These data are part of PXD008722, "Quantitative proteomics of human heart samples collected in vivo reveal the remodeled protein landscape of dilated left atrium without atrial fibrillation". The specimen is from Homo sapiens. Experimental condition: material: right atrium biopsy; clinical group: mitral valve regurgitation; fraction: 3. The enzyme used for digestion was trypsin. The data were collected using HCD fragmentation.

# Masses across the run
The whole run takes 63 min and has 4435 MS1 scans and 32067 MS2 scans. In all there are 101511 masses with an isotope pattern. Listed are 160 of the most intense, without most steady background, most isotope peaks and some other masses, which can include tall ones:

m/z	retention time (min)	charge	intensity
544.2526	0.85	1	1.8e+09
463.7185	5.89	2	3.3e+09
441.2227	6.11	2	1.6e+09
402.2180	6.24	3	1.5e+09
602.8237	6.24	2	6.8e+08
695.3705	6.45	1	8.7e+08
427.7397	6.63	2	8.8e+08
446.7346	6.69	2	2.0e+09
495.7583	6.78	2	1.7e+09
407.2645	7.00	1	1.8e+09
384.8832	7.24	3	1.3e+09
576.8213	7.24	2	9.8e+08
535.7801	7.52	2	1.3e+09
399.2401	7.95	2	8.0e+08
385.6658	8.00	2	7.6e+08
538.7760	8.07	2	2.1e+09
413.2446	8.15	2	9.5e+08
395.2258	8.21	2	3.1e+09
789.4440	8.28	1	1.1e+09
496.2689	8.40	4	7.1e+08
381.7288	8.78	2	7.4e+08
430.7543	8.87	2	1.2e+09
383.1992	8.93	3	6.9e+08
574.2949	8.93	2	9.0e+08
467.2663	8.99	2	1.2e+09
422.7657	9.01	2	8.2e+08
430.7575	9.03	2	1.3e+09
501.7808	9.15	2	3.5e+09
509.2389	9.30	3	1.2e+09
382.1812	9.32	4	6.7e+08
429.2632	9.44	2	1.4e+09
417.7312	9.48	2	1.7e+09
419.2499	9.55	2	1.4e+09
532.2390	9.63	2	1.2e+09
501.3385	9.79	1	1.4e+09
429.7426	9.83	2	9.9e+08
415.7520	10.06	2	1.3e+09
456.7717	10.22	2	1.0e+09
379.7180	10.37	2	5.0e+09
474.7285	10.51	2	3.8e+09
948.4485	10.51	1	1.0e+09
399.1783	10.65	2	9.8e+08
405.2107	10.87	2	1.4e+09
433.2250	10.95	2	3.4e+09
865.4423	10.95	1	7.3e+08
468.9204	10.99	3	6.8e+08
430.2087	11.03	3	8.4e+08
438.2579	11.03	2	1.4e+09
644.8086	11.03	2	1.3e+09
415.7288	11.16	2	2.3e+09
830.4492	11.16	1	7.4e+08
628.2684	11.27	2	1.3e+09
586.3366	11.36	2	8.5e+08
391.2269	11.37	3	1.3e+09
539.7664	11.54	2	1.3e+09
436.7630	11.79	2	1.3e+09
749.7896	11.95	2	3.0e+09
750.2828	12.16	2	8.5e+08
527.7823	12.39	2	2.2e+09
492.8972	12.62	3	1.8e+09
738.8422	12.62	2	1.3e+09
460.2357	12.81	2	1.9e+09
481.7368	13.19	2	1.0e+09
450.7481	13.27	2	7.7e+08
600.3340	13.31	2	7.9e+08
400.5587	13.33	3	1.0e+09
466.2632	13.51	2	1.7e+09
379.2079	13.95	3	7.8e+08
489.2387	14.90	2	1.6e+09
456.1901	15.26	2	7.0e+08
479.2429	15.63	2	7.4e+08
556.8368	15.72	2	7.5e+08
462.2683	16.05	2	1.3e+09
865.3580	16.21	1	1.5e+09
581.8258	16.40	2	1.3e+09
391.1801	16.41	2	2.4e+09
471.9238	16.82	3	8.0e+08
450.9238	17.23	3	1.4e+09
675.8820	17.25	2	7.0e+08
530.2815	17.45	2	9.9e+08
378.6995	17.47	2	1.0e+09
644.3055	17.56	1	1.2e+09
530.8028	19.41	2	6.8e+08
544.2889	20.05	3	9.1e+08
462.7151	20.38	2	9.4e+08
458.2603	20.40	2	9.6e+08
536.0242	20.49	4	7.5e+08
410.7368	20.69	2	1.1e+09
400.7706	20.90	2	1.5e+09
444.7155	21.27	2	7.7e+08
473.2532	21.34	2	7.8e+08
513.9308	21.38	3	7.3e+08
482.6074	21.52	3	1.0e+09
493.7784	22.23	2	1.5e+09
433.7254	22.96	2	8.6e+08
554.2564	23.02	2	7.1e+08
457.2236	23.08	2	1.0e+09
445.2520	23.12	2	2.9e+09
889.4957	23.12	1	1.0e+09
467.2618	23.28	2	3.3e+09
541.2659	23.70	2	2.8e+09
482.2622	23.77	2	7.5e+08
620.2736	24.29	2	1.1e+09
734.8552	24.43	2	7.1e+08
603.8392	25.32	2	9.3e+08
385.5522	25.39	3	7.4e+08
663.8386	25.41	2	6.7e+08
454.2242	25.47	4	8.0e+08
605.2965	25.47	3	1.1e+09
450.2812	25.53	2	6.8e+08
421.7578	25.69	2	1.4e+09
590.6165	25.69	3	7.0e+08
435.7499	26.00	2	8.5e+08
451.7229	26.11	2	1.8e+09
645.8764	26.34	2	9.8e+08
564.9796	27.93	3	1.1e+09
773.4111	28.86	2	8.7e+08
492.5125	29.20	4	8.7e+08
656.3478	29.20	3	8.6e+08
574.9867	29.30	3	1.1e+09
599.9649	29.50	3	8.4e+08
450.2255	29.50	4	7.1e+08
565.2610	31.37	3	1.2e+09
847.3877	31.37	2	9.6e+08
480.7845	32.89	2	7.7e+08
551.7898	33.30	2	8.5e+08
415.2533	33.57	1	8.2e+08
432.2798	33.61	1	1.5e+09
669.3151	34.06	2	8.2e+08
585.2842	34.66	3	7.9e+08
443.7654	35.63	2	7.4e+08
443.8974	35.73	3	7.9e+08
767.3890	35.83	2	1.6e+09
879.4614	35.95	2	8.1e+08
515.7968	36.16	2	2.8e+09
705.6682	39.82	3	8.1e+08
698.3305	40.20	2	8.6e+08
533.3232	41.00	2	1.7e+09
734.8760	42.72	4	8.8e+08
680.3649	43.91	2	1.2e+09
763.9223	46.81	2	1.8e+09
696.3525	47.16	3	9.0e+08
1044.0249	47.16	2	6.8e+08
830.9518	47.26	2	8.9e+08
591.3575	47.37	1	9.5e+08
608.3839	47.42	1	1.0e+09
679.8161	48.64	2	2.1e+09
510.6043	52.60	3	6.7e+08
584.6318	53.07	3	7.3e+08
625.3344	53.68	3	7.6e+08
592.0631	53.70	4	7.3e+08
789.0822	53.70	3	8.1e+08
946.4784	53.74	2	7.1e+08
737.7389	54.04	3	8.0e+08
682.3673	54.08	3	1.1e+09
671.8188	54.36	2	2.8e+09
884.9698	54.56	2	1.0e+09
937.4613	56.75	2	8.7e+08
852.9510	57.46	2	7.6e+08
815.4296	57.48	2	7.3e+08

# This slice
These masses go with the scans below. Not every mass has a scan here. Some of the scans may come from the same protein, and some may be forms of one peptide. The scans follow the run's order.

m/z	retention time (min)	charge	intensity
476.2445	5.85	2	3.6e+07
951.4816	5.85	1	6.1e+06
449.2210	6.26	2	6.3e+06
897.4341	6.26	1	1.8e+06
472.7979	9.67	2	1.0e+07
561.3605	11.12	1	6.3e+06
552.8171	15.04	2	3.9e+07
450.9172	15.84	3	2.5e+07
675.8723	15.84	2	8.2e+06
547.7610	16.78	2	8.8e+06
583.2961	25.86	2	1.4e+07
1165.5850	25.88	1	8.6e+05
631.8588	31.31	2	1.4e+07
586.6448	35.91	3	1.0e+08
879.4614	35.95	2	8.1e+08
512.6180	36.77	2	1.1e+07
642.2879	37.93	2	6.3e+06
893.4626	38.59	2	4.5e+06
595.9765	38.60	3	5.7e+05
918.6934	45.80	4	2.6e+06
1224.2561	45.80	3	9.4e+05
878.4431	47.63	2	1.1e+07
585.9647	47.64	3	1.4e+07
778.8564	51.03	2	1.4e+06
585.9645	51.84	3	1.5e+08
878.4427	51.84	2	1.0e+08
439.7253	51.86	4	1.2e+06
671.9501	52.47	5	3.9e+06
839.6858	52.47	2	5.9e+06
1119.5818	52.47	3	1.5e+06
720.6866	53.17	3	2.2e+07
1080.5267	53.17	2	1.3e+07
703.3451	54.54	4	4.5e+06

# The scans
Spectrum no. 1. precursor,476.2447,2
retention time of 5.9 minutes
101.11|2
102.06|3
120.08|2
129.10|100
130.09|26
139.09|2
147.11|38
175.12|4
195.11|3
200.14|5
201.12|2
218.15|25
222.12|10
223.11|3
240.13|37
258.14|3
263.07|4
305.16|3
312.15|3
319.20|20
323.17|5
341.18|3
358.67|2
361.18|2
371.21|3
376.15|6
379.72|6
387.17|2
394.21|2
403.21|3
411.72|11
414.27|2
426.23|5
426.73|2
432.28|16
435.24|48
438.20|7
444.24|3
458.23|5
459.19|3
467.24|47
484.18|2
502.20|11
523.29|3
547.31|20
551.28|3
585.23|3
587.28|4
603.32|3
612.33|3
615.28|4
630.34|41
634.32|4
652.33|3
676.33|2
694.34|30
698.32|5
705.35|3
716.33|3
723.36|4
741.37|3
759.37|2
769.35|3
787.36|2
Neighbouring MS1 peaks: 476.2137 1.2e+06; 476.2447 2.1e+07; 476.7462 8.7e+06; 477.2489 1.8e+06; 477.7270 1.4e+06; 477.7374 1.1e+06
Ranked matches: {"EKM(ox)DLTAK": 0.99}
Source protein: Malate dehydrogenase, cytoplasmic (MDH1, P40925)
Fragment annotation: 101.11 -> immonium K | 102.06 -> a1 | 129.10 -> y1-H2O | 130.09 -> y1-NH3 | 147.11 -> y1 | 200.14 -> y2-H2O | 201.12 -> y2-NH3 | 218.15 -> y2 | 240.13 -> b2-H2O | 258.14 -> b2 | 263.07 -> int. M(ox)D | 319.20 -> y3 | 341.18 -> b3-CH4SO | 358.67 -> b6-H2O^2 | 376.15 -> int. M(ox)DL | 379.72 -> y7-CH4SO^2 | 387.17 -> b3-H2O | 403.21 -> y7-NH3^2 | 411.72 -> y7^2 | 414.27 -> y4-H2O | 432.28 -> y4 | 444.24 -> prec-CH4SO^2 | 467.24 -> prec-H2O^2 | 502.20 -> b4-H2O | 547.31 -> y5 | 615.28 -> b5-H2O | 630.34 -> y6-CH4SO | 676.33 -> y6-H2O | 694.34 -> y6 | 716.33 -> b6-H2O | 741.37 -> b7-CH4SO | 787.36 -> b7-H2O

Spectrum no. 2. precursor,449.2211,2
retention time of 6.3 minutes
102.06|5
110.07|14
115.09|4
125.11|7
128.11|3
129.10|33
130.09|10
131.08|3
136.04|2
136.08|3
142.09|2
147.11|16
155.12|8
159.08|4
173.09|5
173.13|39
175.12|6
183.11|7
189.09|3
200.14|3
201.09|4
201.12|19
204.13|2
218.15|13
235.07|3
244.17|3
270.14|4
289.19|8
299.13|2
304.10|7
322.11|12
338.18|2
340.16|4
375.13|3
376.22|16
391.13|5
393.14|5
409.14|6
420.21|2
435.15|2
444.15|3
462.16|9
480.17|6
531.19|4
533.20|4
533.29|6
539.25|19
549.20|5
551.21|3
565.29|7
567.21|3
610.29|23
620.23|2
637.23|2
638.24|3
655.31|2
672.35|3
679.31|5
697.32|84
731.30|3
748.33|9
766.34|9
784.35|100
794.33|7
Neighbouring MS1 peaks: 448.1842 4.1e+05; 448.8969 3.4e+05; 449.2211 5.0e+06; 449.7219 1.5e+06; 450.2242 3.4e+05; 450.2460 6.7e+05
Ranked matches: {"LSSAM(diox)SAAK": 0.90}
Source protein: Malate dehydrogenase, cytoplasmic (MDH1, P40925)
Fragment annotation: 129.10 -> y1-H2O | 130.09 -> y1-NH3 | 131.08 -> int. SA-CO | 147.11 -> y1 | 159.08 -> int. SA | 173.13 -> a2 | 183.11 -> b2-H2O | 200.14 -> y2-H2O | 201.12 -> b2 | 218.15 -> y2 | 235.07 -> int. AM(diox) | 270.14 -> b3-H2O | 289.19 -> y3 | 304.10 -> int. SAM(diox)-H2O | 322.11 -> int. SAM(diox) | 340.16 -> y7-H2O^2 | 376.22 -> y4 | 393.14 -> int. AM(diox)SA | 409.14 -> int. SSAM(diox) | 539.25 -> y5 | 610.29 -> y6 | 679.31 -> y7-H2O | 697.32 -> y7 | 766.34 -> y8-H2O | 784.35 -> y8

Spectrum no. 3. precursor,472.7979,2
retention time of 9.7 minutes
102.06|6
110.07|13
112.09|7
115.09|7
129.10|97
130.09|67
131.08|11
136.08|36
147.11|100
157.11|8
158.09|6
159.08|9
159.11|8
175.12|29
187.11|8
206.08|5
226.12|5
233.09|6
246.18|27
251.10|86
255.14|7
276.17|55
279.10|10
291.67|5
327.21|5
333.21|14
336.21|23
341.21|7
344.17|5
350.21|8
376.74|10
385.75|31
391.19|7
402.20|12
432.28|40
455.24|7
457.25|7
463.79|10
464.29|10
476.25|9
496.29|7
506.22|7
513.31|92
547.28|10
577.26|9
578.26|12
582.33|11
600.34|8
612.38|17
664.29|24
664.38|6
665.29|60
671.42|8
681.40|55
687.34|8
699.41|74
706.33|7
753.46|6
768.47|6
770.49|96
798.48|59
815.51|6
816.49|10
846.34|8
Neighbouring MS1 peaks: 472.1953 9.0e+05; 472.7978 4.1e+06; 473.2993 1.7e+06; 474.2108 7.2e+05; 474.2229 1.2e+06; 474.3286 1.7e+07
Ranked matches: {"RKLDVSVK": 0.98}
Source protein: Extended synaptotagmin-1 (ESYT1, Q9BSJ8)
Fragment annotation: 112.09 -> immonium R-NH3 | 129.10 -> y1-H2O | 130.09 -> y1-NH3 | 147.11 -> y1 | 159.11 -> int. VS-CO | 187.11 -> int. VS | 246.18 -> y2 | 333.21 -> y3 | 341.21 -> b6-H2O^2 | 350.21 -> b6^2 | 432.28 -> y4 | 463.79 -> prec-H2O^2 | 464.29 -> prec-NH3^2 | 496.29 -> b4-NH3 | 513.31 -> b4 | 612.38 -> b5 | 671.42 -> a6 | 681.40 -> b6-H2O | 699.41 -> b6 | 770.49 -> a7 | 798.48 -> b7
Likely also present: DYSADDTR, 2+, precursor 471.69. Ions: 175.12 -> y1 | 276.17 -> y2 | 279.10 -> b2 | 391.19 -> y3 | 506.22 -> y4 | 577.26 -> y5 | 664.29 -> y6

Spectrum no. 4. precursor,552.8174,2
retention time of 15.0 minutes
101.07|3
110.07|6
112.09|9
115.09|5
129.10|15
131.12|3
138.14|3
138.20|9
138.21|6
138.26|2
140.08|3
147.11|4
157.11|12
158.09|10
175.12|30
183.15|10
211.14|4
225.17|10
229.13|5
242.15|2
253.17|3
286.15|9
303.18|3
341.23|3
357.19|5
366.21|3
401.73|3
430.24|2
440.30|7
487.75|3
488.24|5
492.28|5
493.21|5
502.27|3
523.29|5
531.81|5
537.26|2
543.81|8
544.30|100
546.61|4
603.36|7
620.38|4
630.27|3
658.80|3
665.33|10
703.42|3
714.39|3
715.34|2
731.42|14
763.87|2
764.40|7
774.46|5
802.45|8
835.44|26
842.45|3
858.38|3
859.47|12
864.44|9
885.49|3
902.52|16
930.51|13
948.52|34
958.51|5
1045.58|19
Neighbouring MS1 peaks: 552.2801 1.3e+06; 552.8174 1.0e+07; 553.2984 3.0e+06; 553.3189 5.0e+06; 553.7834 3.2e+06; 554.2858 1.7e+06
Ranked matches: {"RLAVYQAGAR": 0.99}
Source protein: Apolipoprotein E (APOE, P02649)
Fragment annotation: 101.07 -> immonium Q | 112.09 -> immonium R-NH3 | 157.11 -> y1-H2O | 158.09 -> y1-NH3 | 175.12 -> y1 | 229.13 -> y2-NH3 | 253.17 -> b2-NH3 | 286.15 -> y3-NH3 | 303.18 -> y3 | 341.23 -> b3 | 357.19 -> y4-NH3 | 366.21 -> b6^2 | 401.73 -> b7^2 | 430.24 -> b8^2 | 440.30 -> b4 | 502.27 -> y5 | 543.81 -> prec-H2O^2 | 544.30 -> prec-NH3^2 | 603.36 -> b5 | 665.33 -> y6 | 703.42 -> a6 | 714.39 -> b6-NH3 | 731.42 -> b6 | 764.40 -> y7 | 774.46 -> a7 | 802.45 -> b7 | 835.44 -> y8 | 842.45 -> b8-NH3 | 859.47 -> b8 | 902.52 -> a9 | 930.51 -> b9 | 948.52 -> y9

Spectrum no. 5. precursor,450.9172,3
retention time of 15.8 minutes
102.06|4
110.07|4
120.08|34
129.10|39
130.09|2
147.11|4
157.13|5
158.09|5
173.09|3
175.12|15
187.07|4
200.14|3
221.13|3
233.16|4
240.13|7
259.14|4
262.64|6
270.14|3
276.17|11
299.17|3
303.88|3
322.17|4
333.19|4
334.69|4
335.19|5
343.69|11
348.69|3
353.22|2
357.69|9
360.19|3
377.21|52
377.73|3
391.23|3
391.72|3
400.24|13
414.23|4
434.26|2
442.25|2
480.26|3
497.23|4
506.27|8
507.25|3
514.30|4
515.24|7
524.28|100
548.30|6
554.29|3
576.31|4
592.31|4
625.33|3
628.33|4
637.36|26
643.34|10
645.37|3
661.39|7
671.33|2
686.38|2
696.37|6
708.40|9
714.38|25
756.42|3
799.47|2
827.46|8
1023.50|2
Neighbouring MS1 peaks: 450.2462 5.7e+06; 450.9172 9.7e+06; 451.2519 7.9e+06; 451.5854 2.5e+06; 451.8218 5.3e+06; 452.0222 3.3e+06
Ranked matches: {"AKKGEEALFTTR": 0.98}
Source protein: Translocation protein SEC62 (SEC62, Q99442)
Fragment annotation: 102.06 -> immonium E | 120.08 -> immonium F | 158.09 -> y1-NH3 | 175.12 -> y1 | 187.07 -> int. GE | 200.14 -> b2 | 259.14 -> y2-NH3 | 262.64 -> y4^2 | 276.17 -> y2 | 322.17 -> b6^2 | 348.69 -> b7-H2O^2 | 357.69 -> b7^2 | 360.19 -> y3-NH3 | 377.21 -> y3 | 414.23 -> b8^2 | 506.27 -> y4-H2O | 507.25 -> y4-NH3 | 514.30 -> b5 | 524.28 -> y4 | 576.31 -> y10^2 | 625.33 -> b6-H2O | 637.36 -> y5 | 643.34 -> b6 | 686.38 -> a7 | 696.37 -> b7-H2O | 708.40 -> y6 | 714.38 -> b7 | 799.47 -> a8 | 827.46 -> b8 | 1023.50 -> y9

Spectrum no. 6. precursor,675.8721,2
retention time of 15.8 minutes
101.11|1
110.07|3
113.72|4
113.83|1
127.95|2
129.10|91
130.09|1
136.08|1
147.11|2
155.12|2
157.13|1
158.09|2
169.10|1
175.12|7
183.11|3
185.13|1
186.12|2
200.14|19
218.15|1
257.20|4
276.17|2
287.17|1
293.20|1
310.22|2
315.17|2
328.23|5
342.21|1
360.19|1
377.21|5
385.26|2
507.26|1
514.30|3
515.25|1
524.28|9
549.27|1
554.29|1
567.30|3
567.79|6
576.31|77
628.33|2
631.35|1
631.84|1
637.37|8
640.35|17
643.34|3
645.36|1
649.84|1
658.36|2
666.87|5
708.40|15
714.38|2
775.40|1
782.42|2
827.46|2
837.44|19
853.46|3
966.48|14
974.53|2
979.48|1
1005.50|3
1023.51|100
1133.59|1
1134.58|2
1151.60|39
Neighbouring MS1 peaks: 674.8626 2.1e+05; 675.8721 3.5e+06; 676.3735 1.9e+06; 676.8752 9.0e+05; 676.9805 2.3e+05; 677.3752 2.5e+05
The same neutral mass as scan 5, at another charge and at about the same time. Shared peaks include that scan's y1, y2, y3, y4, y5, y6, y9 and y10^2.
Ranked matches: {"AKKGEEALFTTR": 0.99}
Source protein: Translocation protein SEC62 (SEC62, Q99442)
Fragment annotation: 101.11 -> immonium K | 157.13 -> int. AL-CO | 158.09 -> y1-NH3 | 175.12 -> y1 | 183.11 -> b2-NH3 | 185.13 -> int. AL | 186.12 -> int. KG | 200.14 -> b2 | 257.20 -> int. KK | 276.17 -> y2 | 310.22 -> b3-H2O | 315.17 -> int. KGE | 328.23 -> b3 | 360.19 -> y3-NH3 | 377.21 -> y3 | 385.26 -> b4 | 507.26 -> y4-NH3 | 514.30 -> b5 | 524.28 -> y4 | 567.30 -> y10-H2O^2 | 567.79 -> y10-NH3^2 | 576.31 -> y10^2 | 631.35 -> y11-H2O^2 | 631.84 -> y11-NH3^2 | 637.37 -> y5 | 640.35 -> y11^2 | 643.34 -> b6 | 666.87 -> prec-H2O^2 | 708.40 -> y6 | 714.38 -> b7 | 827.46 -> b8 | 837.44 -> y7 | 966.48 -> y8 | 974.53 -> b9 | 1005.50 -> y9-H2O | 1023.51 -> y9 | 1133.59 -> y10-H2O | 1134.58 -> y10-NH3 | 1151.60 -> y10

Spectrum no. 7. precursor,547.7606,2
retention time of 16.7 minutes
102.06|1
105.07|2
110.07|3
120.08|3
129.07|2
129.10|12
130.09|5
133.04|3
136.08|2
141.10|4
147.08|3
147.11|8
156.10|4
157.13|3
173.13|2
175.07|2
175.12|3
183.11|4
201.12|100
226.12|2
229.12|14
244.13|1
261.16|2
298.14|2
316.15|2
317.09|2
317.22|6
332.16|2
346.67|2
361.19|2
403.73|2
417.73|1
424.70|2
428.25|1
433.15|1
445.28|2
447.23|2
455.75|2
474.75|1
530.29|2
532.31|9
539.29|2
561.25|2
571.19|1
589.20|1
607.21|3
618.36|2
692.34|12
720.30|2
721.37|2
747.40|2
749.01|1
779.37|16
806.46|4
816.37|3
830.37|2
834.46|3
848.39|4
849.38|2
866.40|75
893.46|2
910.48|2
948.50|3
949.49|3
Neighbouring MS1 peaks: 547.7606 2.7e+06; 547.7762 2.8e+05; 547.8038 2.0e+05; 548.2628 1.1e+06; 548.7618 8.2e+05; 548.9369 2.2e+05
Ranked matches: {"DISSC(cam)SQGIK": 0.99}
Source protein: TBC1 domain family member 4 (TBC1D4, O60343)
Fragment annotation: 129.10 -> y1-H2O | 130.09 -> y1-NH3 | 133.04 -> immonium C(cam) | 147.08 -> int. SS-CO | 147.11 -> y1 | 175.07 -> int. SS | 201.12 -> a2 | 229.12 -> b2 | 298.14 -> b3-H2O | 316.15 -> b3 | 317.22 -> y3 | 346.67 -> y6^2 | 424.70 -> y8-H2O^2 | 428.25 -> y4-NH3 | 433.15 -> int. C(cam)SQG | 445.28 -> y4 | 532.31 -> y5 | 692.34 -> y6 | 779.37 -> y7 | 848.39 -> y8-H2O | 849.38 -> y8-NH3 | 866.40 -> y8

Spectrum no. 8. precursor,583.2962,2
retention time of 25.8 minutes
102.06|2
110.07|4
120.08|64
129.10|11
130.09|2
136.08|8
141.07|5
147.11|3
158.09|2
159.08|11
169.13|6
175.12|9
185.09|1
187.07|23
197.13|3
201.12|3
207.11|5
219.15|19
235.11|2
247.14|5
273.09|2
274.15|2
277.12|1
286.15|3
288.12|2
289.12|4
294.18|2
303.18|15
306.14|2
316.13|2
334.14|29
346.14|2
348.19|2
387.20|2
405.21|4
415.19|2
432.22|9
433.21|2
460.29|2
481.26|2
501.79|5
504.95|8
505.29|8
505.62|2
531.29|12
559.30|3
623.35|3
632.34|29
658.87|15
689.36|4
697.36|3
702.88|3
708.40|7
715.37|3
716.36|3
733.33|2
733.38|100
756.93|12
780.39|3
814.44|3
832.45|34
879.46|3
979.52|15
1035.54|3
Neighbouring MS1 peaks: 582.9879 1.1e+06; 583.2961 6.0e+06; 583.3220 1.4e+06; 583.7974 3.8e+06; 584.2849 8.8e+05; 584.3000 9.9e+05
Ranked matches: {"GEFVTTVQ(deam)QR": 0.98}
Source protein: Malate dehydrogenase, cytoplasmic (MDH1, P40925)
Fragment annotation: 102.06 -> immonium E | 120.08 -> immonium F | 158.09 -> y1-NH3 | 159.08 -> a2 | 175.12 -> y1 | 187.07 -> b2 | 201.12 -> int. VT | 219.15 -> int. FV-CO | 247.14 -> int. FV | 277.12 -> int. EF | 286.15 -> y2-NH3 | 303.18 -> y2 | 306.14 -> a3 | 316.13 -> b3-H2O | 334.14 -> b3 | 348.19 -> int. FVT | 405.21 -> a4 | 415.19 -> b4-H2O | 432.22 -> y3 | 433.21 -> b4 | 481.26 -> y8-H2O^2 | 531.29 -> y4 | 632.34 -> y5 | 715.37 -> y6-H2O | 716.36 -> b7-H2O | 733.38 -> y6 | 814.44 -> y7-H2O | 832.45 -> y7 | 979.52 -> y8

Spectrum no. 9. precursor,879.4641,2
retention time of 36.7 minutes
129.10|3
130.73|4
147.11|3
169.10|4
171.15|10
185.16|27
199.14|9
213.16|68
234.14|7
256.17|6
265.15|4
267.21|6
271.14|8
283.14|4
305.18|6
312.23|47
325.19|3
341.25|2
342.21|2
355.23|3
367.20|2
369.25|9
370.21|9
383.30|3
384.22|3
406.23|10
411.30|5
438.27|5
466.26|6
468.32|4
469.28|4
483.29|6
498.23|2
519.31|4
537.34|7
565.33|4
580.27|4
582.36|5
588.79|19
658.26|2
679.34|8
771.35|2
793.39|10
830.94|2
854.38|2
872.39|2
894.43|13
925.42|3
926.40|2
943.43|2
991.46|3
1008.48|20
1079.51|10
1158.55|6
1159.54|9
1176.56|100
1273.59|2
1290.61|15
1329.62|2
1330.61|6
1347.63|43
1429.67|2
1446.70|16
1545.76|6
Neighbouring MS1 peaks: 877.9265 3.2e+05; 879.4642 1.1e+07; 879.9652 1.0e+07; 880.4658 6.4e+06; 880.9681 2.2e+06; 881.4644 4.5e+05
Ranked matches: {"VIVVGNPANTNC(cam)LTASK": 0.99}
Source protein: Malate dehydrogenase, cytoplasmic (MDH1, P40925)
Fragment annotation: 129.10 -> y1-H2O | 147.11 -> y1 | 169.10 -> int. PA | 171.15 -> int. VV-CO | 185.16 -> a2 | 199.14 -> int. VV | 213.16 -> b2 | 234.14 -> y2 | 256.17 -> int. VVG | 271.14 -> int. VGN | 283.14 -> int. NPA | 305.18 -> y3 | 312.23 -> b3 | 369.25 -> int. IVVG | 370.21 -> int. VVGN | 383.30 -> a4 | 406.23 -> y4 | 411.30 -> b4 | 468.32 -> b5 | 498.23 -> int. PANTN | 519.31 -> y5 | 565.33 -> b6-NH3 | 580.27 -> y11-NH3^2 | 582.36 -> b6 | 588.79 -> y11^2 | 658.26 -> int. PANTNC(cam) | 679.34 -> y6 | 793.39 -> y7 | 894.43 -> y8 | 991.46 -> y9-NH3 | 1008.48 -> y9 | 1079.51 -> y10 | 1158.55 -> y11-H2O | 1159.54 -> y11-NH3 | 1176.56 -> y11 | 1273.59 -> y12-NH3 | 1290.61 -> y12 | 1329.62 -> y13-H2O | 1330.61 -> y13-NH3 | 1347.63 -> y13 | 1429.67 -> y14-NH3 | 1446.70 -> y14 | 1545.76 -> y15

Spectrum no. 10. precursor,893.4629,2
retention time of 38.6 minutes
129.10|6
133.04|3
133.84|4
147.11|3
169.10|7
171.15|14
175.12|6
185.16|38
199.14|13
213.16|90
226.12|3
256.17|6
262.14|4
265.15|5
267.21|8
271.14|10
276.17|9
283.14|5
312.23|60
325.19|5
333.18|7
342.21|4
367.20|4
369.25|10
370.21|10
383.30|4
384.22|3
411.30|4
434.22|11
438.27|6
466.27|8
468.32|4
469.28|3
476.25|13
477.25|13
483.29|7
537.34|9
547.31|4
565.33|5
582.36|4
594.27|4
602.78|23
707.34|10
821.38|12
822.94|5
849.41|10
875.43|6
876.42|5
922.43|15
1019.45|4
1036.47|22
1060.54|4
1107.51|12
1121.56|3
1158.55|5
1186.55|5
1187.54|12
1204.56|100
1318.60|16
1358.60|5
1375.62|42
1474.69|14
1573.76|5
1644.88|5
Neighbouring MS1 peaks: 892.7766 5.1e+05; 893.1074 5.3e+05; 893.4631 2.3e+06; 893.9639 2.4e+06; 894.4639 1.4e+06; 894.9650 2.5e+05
Relative to scan 9, this peptide measures about 28.00 Da heavier. Shared peaks include scan 9's b2, b3, b4, b5, b6 and y1. Shifted by that mass: scan 9's y2 to 262.14, y3 to 333.18, y4 to 434.22, y5 to 547.31, y6 to 707.34.
Ranked matches: {"VIVVGNPANTNC(cam)LTAS(fo)K": 0.90}
Source protein: Malate dehydrogenase, cytoplasmic (MDH1, P40925)
Fragment annotation: 129.10 -> y1-H2O | 133.04 -> immonium C(cam) | 147.11 -> y1 | 169.10 -> int. PA | 171.15 -> int. VV-CO | 185.16 -> a2 | 199.14 -> int. VV | 213.16 -> b2 | 256.17 -> int. VVG | 262.14 -> y2 | 271.14 -> int. VGN | 283.14 -> int. NPA | 312.23 -> b3 | 333.18 -> y3 | 369.25 -> int. IVVG | 370.21 -> int. VVGN | 383.30 -> a4 | 411.30 -> b4 | 434.22 -> y4 | 468.32 -> b5 | 547.31 -> y5 | 565.33 -> b6-NH3 | 582.36 -> b6 | 594.27 -> y11-NH3^2 | 602.78 -> y11^2 | 707.34 -> y6 | 821.38 -> y7 | 922.43 -> y8 | 1019.45 -> y9-NH3 | 1036.47 -> y9 | 1107.51 -> y10 | 1186.55 -> y11-H2O | 1187.54 -> y11-NH3 | 1204.56 -> y11 | 1318.60 -> y12 | 1358.60 -> y13-NH3 | 1375.62 -> y13 | 1474.69 -> y14 | 1573.76 -> y15

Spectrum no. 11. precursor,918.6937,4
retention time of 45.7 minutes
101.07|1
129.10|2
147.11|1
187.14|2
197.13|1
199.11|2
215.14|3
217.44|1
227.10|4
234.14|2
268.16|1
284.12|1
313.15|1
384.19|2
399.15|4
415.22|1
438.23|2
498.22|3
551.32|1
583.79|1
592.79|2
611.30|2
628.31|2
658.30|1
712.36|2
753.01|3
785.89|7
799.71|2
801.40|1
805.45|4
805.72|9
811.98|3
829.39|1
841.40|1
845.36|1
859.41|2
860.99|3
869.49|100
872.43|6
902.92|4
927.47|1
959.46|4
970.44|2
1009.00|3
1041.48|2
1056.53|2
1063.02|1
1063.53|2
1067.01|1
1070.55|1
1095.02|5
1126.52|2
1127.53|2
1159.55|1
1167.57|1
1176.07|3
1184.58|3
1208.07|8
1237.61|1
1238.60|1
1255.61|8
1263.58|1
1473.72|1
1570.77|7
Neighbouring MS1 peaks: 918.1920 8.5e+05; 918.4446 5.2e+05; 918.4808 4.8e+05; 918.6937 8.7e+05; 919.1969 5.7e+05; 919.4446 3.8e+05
Ranked matches: {"LTAEEKEAPSQAPEGDVISM(ox)PPLHTSEEELGFSK selected as M+2": 0.99}
Source protein: CMRF35-like molecule 9 (CD300LG, Q6UXG3)
Fragment annotation: 101.07 -> immonium Q | 129.10 -> y1-H2O | 147.11 -> y1 | 187.14 -> a2 | 197.13 -> b2-H2O | 215.14 -> b2 | 234.14 -> y2 | 268.16 -> b3-H2O | 284.12 -> int. PEG | 313.15 -> int. PSQ | 384.19 -> int. APSQ | 399.15 -> int. PEGD | 415.22 -> b4 | 438.23 -> y4 | 498.22 -> int. PEGDV | 551.32 -> y5 | 583.79 -> b11-H2O^2 | 592.79 -> b11^2 | 611.30 -> int. PEGDVI | 628.31 -> b12^2 | 785.89 -> y14^2 | 801.40 -> b7 | 805.72 -> y22^3 | 829.39 -> y23^3 | 859.41 -> y15^2 | 872.43 -> b8 | 902.92 -> y16^2 | 927.47 -> y17-CH4SO^2 | 959.46 -> y17^2 | 1009.00 -> y18^2 | 1041.48 -> b20-H2O^2 | 1056.53 -> b10 | 1063.02 -> y20-CH4SO^2 | 1063.53 -> y20-CH4SO^2 M+1 | 1095.02 -> y20^2 | 1126.52 -> y10 | 1127.53 -> y10 M+1 | 1159.55 -> y21^2 | 1176.07 -> y22-CH4SO^2 | 1184.58 -> b11 | 1208.07 -> y22^2 | 1237.61 -> b12-H2O | 1238.60 -> b12-NH3 | 1255.61 -> b12 | 1263.58 -> y11 | 1473.72 -> y13 | 1570.77 -> y14

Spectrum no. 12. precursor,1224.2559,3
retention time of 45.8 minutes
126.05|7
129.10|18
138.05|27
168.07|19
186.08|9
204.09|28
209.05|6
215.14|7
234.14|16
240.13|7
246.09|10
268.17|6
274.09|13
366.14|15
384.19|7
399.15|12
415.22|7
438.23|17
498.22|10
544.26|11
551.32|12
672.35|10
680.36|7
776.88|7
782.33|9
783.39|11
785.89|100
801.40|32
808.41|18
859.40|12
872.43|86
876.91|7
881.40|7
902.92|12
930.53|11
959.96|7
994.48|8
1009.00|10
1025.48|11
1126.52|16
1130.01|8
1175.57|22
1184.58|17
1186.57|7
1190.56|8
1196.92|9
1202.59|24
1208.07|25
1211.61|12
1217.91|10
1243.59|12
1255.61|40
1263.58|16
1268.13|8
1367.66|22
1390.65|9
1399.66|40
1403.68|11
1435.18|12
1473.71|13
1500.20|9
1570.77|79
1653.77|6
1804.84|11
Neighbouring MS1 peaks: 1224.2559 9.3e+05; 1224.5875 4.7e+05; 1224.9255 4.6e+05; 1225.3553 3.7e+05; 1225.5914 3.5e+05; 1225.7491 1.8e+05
Ranked matches: {"LTAEEKEAPSQAPEGDVISM(ox)PPLHTSEEELGFSK selected as M+1": 0.99}
Source protein: CMRF35-like molecule 9 (CD300LG, Q6UXG3)
Fragment annotation: 129.10 -> y1-H2O | 215.14 -> b2 | 234.14 -> y2 | 268.17 -> b3-H2O | 384.19 -> int. APSQ | 399.15 -> int. PEGD | 415.22 -> b4 | 438.23 -> y4 | 498.22 -> int. PEGDV | 544.26 -> b5 | 551.32 -> y5 | 672.35 -> b6 | 680.36 -> y6 | 776.88 -> y14-H2O^2 | 783.39 -> b7-H2O | 785.89 -> y14^2 | 801.40 -> b7 | 859.40 -> y15^2 | 872.43 -> b8 | 876.91 -> b17^2 | 902.92 -> y16^2 | 1009.00 -> y18^2 | 1025.48 -> y9 | 1126.52 -> y10 | 1184.58 -> b11 | 1202.59 -> prec-CH4SO^3 | 1208.07 -> y22^2 | 1217.91 -> prec-H2O^3 | 1243.59 -> y23^2 | 1255.61 -> b12 | 1263.58 -> y11 | 1367.66 -> y26-CH4SO^2 | 1390.65 -> y26-H2O^2 | 1399.66 -> y26^2 | 1435.18 -> y27^2 | 1473.71 -> y13 | 1570.77 -> y14 | 1653.77 -> b16 | 1804.84 -> y16

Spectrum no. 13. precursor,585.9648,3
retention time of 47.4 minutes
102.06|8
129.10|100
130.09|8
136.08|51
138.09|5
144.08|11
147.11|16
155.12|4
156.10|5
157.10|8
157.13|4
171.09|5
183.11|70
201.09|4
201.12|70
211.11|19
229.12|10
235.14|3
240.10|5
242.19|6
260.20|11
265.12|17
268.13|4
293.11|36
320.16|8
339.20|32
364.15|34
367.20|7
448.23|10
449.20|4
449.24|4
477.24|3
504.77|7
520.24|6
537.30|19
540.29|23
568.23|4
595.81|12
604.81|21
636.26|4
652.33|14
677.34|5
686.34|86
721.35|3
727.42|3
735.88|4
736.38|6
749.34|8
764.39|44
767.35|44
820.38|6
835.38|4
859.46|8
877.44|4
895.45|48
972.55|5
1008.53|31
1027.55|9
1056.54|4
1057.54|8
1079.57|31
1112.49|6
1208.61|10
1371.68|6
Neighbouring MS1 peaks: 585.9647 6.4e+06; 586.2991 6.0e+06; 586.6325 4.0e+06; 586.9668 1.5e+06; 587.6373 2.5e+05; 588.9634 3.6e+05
Ranked matches: {"EVGVYEALKDDSW(kyn)LK": 0.90}
Source protein: Malate dehydrogenase, cytoplasmic (MDH1, P40925)
Fragment annotation: 102.06 -> a1 | 129.10 -> y1-H2O | 130.09 -> y1-NH3 | 136.08 -> immonium Y | 147.11 -> y1 | 157.10 -> int. VG | 201.09 -> int. EA | 201.12 -> a2 | 211.11 -> b2-H2O | 229.12 -> b2 | 242.19 -> y2-H2O | 260.20 -> y2 | 265.12 -> int. YE-CO | 268.13 -> b3-H2O | 293.11 -> int. YE | 320.16 -> int. GVY | 364.15 -> int. YEA | 367.20 -> b4-H2O | 448.23 -> y7^2 | 449.20 -> int. GVYE | 477.24 -> int. YEAL | 504.77 -> y8^2 | 537.30 -> y4 | 540.29 -> y9^2 | 595.81 -> y10-H2O^2 | 604.81 -> y10^2 | 652.33 -> y5 | 677.34 -> y11-H2O^2 | 686.34 -> y11^2 | 735.88 -> y12^2 | 736.38 -> y12^2 M+1 | 749.34 -> y6-H2O | 764.39 -> y13^2 | 767.35 -> y6 | 877.44 -> y7-H2O | 895.45 -> y7 | 1008.53 -> y8 | 1079.57 -> y9 | 1208.61 -> y10 | 1371.68 -> y11

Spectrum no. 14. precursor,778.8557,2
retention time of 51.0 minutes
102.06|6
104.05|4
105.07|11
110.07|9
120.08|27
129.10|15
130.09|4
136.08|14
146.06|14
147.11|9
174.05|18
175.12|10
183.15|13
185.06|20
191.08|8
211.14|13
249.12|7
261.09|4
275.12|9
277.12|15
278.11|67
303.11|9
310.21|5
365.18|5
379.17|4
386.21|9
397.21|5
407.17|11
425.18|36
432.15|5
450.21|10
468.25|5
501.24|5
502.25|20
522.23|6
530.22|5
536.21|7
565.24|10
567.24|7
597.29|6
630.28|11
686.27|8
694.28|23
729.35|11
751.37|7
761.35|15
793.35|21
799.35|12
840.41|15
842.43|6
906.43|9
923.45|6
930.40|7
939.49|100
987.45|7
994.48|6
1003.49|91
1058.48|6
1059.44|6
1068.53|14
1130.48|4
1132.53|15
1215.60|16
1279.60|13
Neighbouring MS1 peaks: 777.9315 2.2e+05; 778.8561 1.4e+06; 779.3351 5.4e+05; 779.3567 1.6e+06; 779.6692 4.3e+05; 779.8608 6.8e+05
Ranked matches: {"SW(kyn)FEPLVEDM(ox)QR": 0.90}
Source protein: Apolipoprotein E (APOE, P02649)
Fragment annotation: 102.06 -> immonium E | 104.05 -> immonium M | 120.08 -> immonium F | 175.12 -> y1 | 183.15 -> int. PL-CO | 211.14 -> int. PL | 249.12 -> int. FE-CO | 277.12 -> int. FE | 278.11 -> b2 | 310.21 -> int. PLV | 386.21 -> y3-CH4SO | 407.17 -> b3-H2O | 425.18 -> b3 | 450.21 -> y3 | 501.24 -> y4-CH4SO | 502.25 -> y8^2 | 536.21 -> b4-H2O | 565.24 -> y4 | 630.28 -> y5-CH4SO | 694.28 -> y5 | 729.35 -> y6-CH4SO | 793.35 -> y6 | 842.43 -> y7-CH4SO | 906.43 -> y7 | 939.49 -> y8-CH4SO | 1003.49 -> y8 | 1068.53 -> y9-CH4SO | 1132.53 -> y9 | 1215.60 -> y10-CH4SO | 1279.60 -> y10

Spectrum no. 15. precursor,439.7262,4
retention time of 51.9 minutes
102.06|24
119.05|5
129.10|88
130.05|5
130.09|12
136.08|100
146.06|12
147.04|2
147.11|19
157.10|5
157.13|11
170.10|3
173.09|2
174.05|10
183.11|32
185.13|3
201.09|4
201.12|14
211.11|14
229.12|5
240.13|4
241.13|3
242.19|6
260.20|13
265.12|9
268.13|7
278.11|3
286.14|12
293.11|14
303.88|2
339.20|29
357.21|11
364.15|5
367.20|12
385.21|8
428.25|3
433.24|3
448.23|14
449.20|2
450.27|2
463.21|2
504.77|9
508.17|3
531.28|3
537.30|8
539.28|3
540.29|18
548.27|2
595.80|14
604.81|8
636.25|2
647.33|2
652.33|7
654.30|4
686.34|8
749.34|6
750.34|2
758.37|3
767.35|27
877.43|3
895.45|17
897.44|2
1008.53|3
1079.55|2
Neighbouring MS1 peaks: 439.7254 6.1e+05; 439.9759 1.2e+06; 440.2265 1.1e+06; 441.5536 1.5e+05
Same neutral mass as scan 13, in a different charge state, but 4 min later. Recurring here: that scan's y6, y7, y7^2, y8, y8^2, y9^2, y10^2 and y11^2.
Ranked matches: {"EVGVYEALKDDSW(kyn)LK": 0.90}
Source protein: Malate dehydrogenase, cytoplasmic (MDH1, P40925)
Fragment annotation: 102.06 -> a1 | 129.10 -> y1-H2O | 130.09 -> y1-NH3 | 136.08 -> immonium Y | 147.11 -> y1 | 157.10 -> int. VG | 157.13 -> int. AL-CO | 173.09 -> int. EA-CO | 185.13 -> int. AL | 201.09 -> int. EA | 201.12 -> a2 | 211.11 -> b2-H2O | 229.12 -> b2 | 242.19 -> y2-H2O | 260.20 -> y2 | 265.12 -> int. YE-CO | 268.13 -> b3-H2O | 278.11 -> int. SW(kyn) | 286.14 -> b3 | 293.11 -> int. YE | 357.21 -> a4 | 364.15 -> int. YEA | 367.20 -> b4-H2O | 385.21 -> b4 | 428.25 -> int. ALKD | 433.24 -> y3-NH3 | 448.23 -> y7^2 | 449.20 -> int. GVYE | 450.27 -> y3 | 504.77 -> y8^2 | 508.17 -> int. DDSW(kyn) | 531.28 -> y9-H2O^2 | 537.30 -> y4 | 540.29 -> y9^2 | 548.27 -> b5 | 595.80 -> y10-H2O^2 | 604.81 -> y10^2 | 652.33 -> y5 | 686.34 -> y11^2 | 749.34 -> y6-H2O | 767.35 -> y6 | 895.45 -> y7 | 1008.53 -> y8

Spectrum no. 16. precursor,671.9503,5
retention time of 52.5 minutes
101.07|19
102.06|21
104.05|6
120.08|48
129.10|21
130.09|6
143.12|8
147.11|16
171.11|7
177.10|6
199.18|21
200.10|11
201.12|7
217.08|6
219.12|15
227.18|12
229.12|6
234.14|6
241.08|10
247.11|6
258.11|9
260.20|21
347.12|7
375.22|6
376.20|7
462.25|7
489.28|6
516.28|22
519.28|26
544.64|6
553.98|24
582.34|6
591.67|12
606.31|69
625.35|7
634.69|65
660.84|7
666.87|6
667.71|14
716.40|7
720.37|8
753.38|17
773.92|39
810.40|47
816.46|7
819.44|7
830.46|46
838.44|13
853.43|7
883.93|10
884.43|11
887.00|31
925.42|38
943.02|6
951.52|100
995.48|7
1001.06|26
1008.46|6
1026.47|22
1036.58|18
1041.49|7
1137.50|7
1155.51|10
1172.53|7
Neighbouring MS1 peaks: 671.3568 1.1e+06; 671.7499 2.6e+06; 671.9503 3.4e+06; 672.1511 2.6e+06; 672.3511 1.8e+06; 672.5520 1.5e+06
Ranked matches: {"LILKNENVDRHVDLLEVAQETDGFSGSDLK selected as M+1": 0.99}
Source protein: Outer mitochondrial transmembrane helix translocase (ATAD1, Q8NBU5)
Fragment annotation: 101.07 -> immonium Q | 102.06 -> immonium E | 120.08 -> immonium F | 129.10 -> y1-H2O | 130.09 -> y1-NH3 | 143.12 -> int. VA-CO | 147.11 -> y1 | 171.11 -> int. VA | 199.18 -> a2 | 200.10 -> int. AQ | 201.12 -> int. DL-CO | 217.08 -> int. TD | 227.18 -> b2 | 229.12 -> int. DL | 258.11 -> int. QE | 260.20 -> y2 | 347.12 -> int. SGSD | 375.22 -> y3 | 462.25 -> y4 | 516.28 -> b13^3 | 519.28 -> y5 | 553.98 -> b14^3 | 591.67 -> b15^3 | 606.31 -> y6 | 634.69 -> b16^3 | 666.87 -> b11^2 | 667.71 -> b17^3 | 716.40 -> b12^2 | 753.38 -> y7 | 773.92 -> b13^2 | 810.40 -> y8 | 830.46 -> b14^2 | 887.00 -> b15^2 | 925.42 -> y9 | 943.02 -> b16-NH3^2 | 951.52 -> b16^2 | 1001.06 -> b17^2 | 1008.46 -> y10-H2O | 1026.47 -> y10 | 1036.58 -> b18^2 | 1137.50 -> y11-H2O | 1155.51 -> y11

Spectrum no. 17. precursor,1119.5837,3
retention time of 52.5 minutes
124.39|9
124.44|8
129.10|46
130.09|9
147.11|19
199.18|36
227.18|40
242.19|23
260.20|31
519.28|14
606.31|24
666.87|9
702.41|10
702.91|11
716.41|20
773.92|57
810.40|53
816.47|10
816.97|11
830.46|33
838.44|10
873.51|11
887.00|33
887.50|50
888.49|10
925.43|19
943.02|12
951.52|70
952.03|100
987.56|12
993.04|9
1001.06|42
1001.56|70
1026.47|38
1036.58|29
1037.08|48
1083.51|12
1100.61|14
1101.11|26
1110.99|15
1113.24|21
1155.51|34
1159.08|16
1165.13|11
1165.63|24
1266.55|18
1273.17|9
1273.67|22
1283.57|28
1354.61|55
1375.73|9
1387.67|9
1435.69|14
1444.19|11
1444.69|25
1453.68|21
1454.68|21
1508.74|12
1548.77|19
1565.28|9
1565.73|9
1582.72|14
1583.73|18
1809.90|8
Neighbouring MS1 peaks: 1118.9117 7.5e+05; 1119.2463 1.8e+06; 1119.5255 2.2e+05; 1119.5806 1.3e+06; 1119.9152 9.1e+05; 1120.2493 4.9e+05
Ranked matches: {"LILKNENVDRHVDLLEVAQETDGFSGSDLK selected as M+2": 0.99}
Source protein: Outer mitochondrial transmembrane helix translocase (ATAD1, Q8NBU5)
Fragment annotation: 129.10 -> y1-H2O | 130.09 -> y1-NH3 | 147.11 -> y1 | 199.18 -> a2 | 227.18 -> b2 | 242.19 -> y2-H2O | 260.20 -> y2 | 519.28 -> y5 | 606.31 -> y6 | 666.87 -> b11^2 | 716.41 -> b12^2 | 773.92 -> b13^2 | 810.40 -> y8 | 830.46 -> b14^2 | 887.00 -> b15^2 | 887.50 -> b15^2 M+1 | 925.43 -> y9 | 943.02 -> b16-NH3^2 | 951.52 -> b16^2 | 952.03 -> b16^2 M+1 | 1001.06 -> b17^2 | 1001.56 -> b17^2 M+1 | 1026.47 -> y10 | 1036.58 -> b18^2 | 1037.08 -> b18^2 M+1 | 1100.61 -> b19^2 | 1101.11 -> b19^2 M+1 | 1113.24 -> prec-NH3^3 | 1155.51 -> y11 | 1165.13 -> b20^2 | 1165.63 -> b20^2 M+1 | 1266.55 -> y12-NH3 | 1273.17 -> b22^2 | 1273.67 -> b22^2 M+1 | 1283.57 -> y12 | 1354.61 -> y13 | 1444.19 -> y26^2 | 1444.69 -> y26^2 M+1 | 1453.68 -> y14 | 1454.68 -> y14 M+1 | 1582.72 -> y15 | 1583.73 -> y15 M+1

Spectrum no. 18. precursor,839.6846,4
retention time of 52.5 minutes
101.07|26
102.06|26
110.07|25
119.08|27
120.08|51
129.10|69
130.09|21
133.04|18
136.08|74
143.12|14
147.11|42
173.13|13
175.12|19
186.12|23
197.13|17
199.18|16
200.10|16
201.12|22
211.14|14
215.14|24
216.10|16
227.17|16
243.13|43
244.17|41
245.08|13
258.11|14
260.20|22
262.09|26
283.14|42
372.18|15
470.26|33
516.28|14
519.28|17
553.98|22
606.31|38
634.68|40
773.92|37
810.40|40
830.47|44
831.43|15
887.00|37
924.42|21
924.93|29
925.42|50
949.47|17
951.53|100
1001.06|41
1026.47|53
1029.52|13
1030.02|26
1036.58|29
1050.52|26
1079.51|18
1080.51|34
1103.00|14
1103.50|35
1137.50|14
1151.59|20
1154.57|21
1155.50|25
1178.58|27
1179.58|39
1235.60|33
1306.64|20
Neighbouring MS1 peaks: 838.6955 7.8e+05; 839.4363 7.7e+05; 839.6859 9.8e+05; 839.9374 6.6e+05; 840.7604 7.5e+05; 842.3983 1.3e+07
Ranked matches: {"LILKNENVDRHVDLLEVAQETDGFSGSDLK selected as M+1": 0.99}
Source protein: Outer mitochondrial transmembrane helix translocase (ATAD1, Q8NBU5)
Fragment annotation: 101.07 -> immonium Q | 102.06 -> immonium E | 110.07 -> immonium H | 120.08 -> immonium F | 129.10 -> y1-H2O | 130.09 -> y1-NH3 | 147.11 -> y1 | 199.18 -> a2 | 200.10 -> int. AQ | 215.14 -> int. LE-CO | 227.17 -> b2 | 243.13 -> int. LE | 258.11 -> int. QE | 260.20 -> y2 | 516.28 -> b13^3 | 519.28 -> y5 | 553.98 -> b14^3 | 606.31 -> y6 | 634.68 -> b16^3 | 773.92 -> b13^2 | 810.40 -> y8 | 830.47 -> b14^2 | 887.00 -> b15^2 | 925.42 -> y9 | 951.53 -> b16^2 | 1001.06 -> b17^2 | 1026.47 -> y10 | 1036.58 -> b18^2 | 1137.50 -> y11-H2O

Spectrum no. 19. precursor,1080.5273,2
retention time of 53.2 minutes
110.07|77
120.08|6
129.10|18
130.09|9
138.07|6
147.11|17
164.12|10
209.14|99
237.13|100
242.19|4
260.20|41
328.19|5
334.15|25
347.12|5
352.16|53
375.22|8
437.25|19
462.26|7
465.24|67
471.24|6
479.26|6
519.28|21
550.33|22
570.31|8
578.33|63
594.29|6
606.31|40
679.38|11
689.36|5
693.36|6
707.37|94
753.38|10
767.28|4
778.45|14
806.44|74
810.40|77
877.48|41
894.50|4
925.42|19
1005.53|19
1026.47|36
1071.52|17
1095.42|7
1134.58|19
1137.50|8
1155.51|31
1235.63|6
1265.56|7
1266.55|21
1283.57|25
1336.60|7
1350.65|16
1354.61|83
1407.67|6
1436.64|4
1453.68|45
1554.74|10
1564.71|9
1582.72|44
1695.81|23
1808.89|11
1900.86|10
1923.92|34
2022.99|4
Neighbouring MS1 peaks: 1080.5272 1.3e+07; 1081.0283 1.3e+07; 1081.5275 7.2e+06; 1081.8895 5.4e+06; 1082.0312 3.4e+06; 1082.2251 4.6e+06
Ranked matches: {"HVDLLEVAQETDGFSGSDLK": 0.99}
Source protein: Outer mitochondrial transmembrane helix translocase (ATAD1, Q8NBU5)
Fragment annotation: 110.07 -> immonium H | 120.08 -> immonium F | 129.10 -> y1-H2O | 130.09 -> y1-NH3 | 147.11 -> y1 | 209.14 -> a2 | 237.13 -> b2 | 242.19 -> y2-H2O | 260.20 -> y2 | 328.19 -> int. VDL | 334.15 -> b3-H2O | 347.12 -> int. SGSD | 352.16 -> b3 | 375.22 -> y3 | 437.25 -> a4 | 462.26 -> y4 | 465.24 -> b4 | 471.24 -> int. DLLE | 519.28 -> y5 | 550.33 -> a5 | 578.33 -> b5 | 606.31 -> y6 | 679.38 -> a6 | 689.36 -> b6-H2O | 707.37 -> b6 | 753.38 -> y7 | 806.44 -> b7 | 810.40 -> y8 | 877.48 -> b8 | 925.42 -> y9 | 1005.53 -> b9 | 1026.47 -> y10 | 1071.52 -> prec-H2O^2 | 1134.58 -> b10 | 1137.50 -> y11-H2O | 1155.51 -> y11 | 1235.63 -> b11 | 1265.56 -> y12-H2O | 1266.55 -> y12-NH3 | 1283.57 -> y12 | 1336.60 -> y13-H2O | 1350.65 -> b12 | 1354.61 -> y13 | 1407.67 -> b13 | 1436.64 -> y14-NH3 | 1453.68 -> y14 | 1554.74 -> b14 | 1564.71 -> y15-H2O | 1582.72 -> y15 | 1695.81 -> y16 | 1808.89 -> y17 | 1900.86 -> b18 | 1923.92 -> y18 | 2022.99 -> y19

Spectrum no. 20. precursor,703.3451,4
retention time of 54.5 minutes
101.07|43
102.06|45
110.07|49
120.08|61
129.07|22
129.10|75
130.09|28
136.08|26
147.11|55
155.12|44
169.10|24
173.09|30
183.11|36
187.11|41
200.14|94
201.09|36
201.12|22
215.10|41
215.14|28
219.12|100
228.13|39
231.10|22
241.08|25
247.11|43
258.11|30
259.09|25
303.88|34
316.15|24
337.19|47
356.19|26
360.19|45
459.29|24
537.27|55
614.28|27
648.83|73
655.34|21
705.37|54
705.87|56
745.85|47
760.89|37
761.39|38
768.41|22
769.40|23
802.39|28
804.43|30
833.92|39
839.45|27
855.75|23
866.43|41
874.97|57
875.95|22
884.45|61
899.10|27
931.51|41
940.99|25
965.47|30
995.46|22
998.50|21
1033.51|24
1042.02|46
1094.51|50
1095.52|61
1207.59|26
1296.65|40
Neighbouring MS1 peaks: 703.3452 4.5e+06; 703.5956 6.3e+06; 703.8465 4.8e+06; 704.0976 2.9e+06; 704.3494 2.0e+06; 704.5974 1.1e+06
Ranked matches: {"VDTVNHLADELINSGHSDAATIAEW(kyn)K": 0.40}
Source protein: Spectrin beta chain, non-erythrocytic 1 (SPTBN1, Q01082), if the peptide is right
Fragment annotation: 102.06 -> immonium E | 110.07 -> immonium H | 129.10 -> y1-H2O | 130.09 -> y1-NH3 | 147.11 -> y1 | 169.10 -> y2^2 | 187.11 -> a2 | 215.10 -> b2 | 258.11 -> int. DAA | 316.15 -> b3 | 337.19 -> y2 | 537.27 -> y4 | 745.85 -> y14^2 | 802.39 -> y15^2 | 804.43 -> y7-H2O | 965.47 -> b9 | 1094.51 -> b10 | 1207.59 -> b11

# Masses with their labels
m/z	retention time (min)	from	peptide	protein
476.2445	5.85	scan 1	EKM(ox)DLTAK	MDH1
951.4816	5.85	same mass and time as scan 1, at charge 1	EKM(ox)DLTAK	MDH1
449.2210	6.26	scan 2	LSSAM(diox)SAAK	MDH1
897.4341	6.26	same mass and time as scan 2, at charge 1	LSSAM(diox)SAAK	MDH1
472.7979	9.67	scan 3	RKLDVSVK	ESYT1
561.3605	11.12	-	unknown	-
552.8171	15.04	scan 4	RLAVYQAGAR	APOE
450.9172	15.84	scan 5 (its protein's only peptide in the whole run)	AKKGEEALFTTR	SEC62 (rests on one peptide)
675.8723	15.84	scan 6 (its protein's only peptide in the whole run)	AKKGEEALFTTR	SEC62 (rests on one peptide)
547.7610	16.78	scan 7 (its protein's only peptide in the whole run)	DISSC(cam)SQGIK	TBC1D4 (rests on one peptide)
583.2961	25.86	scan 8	GEFVTTVQ(deam)QR	MDH1
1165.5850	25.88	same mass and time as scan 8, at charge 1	GEFVTTVQ(deam)QR	MDH1
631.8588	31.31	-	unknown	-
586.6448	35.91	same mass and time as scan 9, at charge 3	VIVVGNPANTNC(cam)LTASK	MDH1
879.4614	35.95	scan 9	VIVVGNPANTNC(cam)LTASK	MDH1
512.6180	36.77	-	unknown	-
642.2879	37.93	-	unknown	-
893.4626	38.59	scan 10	VIVVGNPANTNC(cam)LTAS(fo)K	MDH1
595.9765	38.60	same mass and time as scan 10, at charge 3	VIVVGNPANTNC(cam)LTAS(fo)K	MDH1
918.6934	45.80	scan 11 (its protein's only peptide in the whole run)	LTAEEKEAPSQAPEGDVISM(ox)PPLHTSEEELGFSK selected as M+2	CD300LG (rests on one peptide)
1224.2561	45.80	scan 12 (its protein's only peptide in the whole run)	LTAEEKEAPSQAPEGDVISM(ox)PPLHTSEEELGFSK selected as M+1	CD300LG (rests on one peptide)
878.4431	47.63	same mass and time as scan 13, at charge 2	EVGVYEALKDDSW(kyn)LK	MDH1
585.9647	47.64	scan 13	EVGVYEALKDDSW(kyn)LK	MDH1
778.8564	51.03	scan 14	SW(kyn)FEPLVEDM(ox)QR	APOE
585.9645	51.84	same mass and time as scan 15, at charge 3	EVGVYEALKDDSW(kyn)LK	MDH1
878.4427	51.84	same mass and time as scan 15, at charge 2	EVGVYEALKDDSW(kyn)LK	MDH1
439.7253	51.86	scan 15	EVGVYEALKDDSW(kyn)LK	MDH1
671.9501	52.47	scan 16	LILKNENVDRHVDLLEVAQETDGFSGSDLK selected as M+1	ATAD1
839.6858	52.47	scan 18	LILKNENVDRHVDLLEVAQETDGFSGSDLK selected as M+1	ATAD1
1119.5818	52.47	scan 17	LILKNENVDRHVDLLEVAQETDGFSGSDLK selected as M+2	ATAD1
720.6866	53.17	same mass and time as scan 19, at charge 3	HVDLLEVAQETDGFSGSDLK	ATAD1
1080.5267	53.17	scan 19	HVDLLEVAQETDGFSGSDLK	ATAD1
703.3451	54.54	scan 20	VDTVNHLADELINSGHSDAATIAEW(kyn)K (only a guess)	SPTBN1, if the peptide is right

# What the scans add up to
- Scans 1, 2, 8, 9, 10, 13 and 15: 5 peptides of Malate dehydrogenase, cytoplasmic (MDH1, P40925). These scans cover residues 126-142, 206-230, 240-248 and 311-318 of its 334 residues.
- Scans 4 and 14: 2 peptides of Apolipoprotein E (APOE, P02649). These scans cover residues 176-185 and 281-292 of its 317 residues.
- Scans 16, 17, 18 and 19: 2 peptides of Outer mitochondrial transmembrane helix translocase (ATAD1, Q8NBU5). These scans cover residues 271-300 of its 361 residues.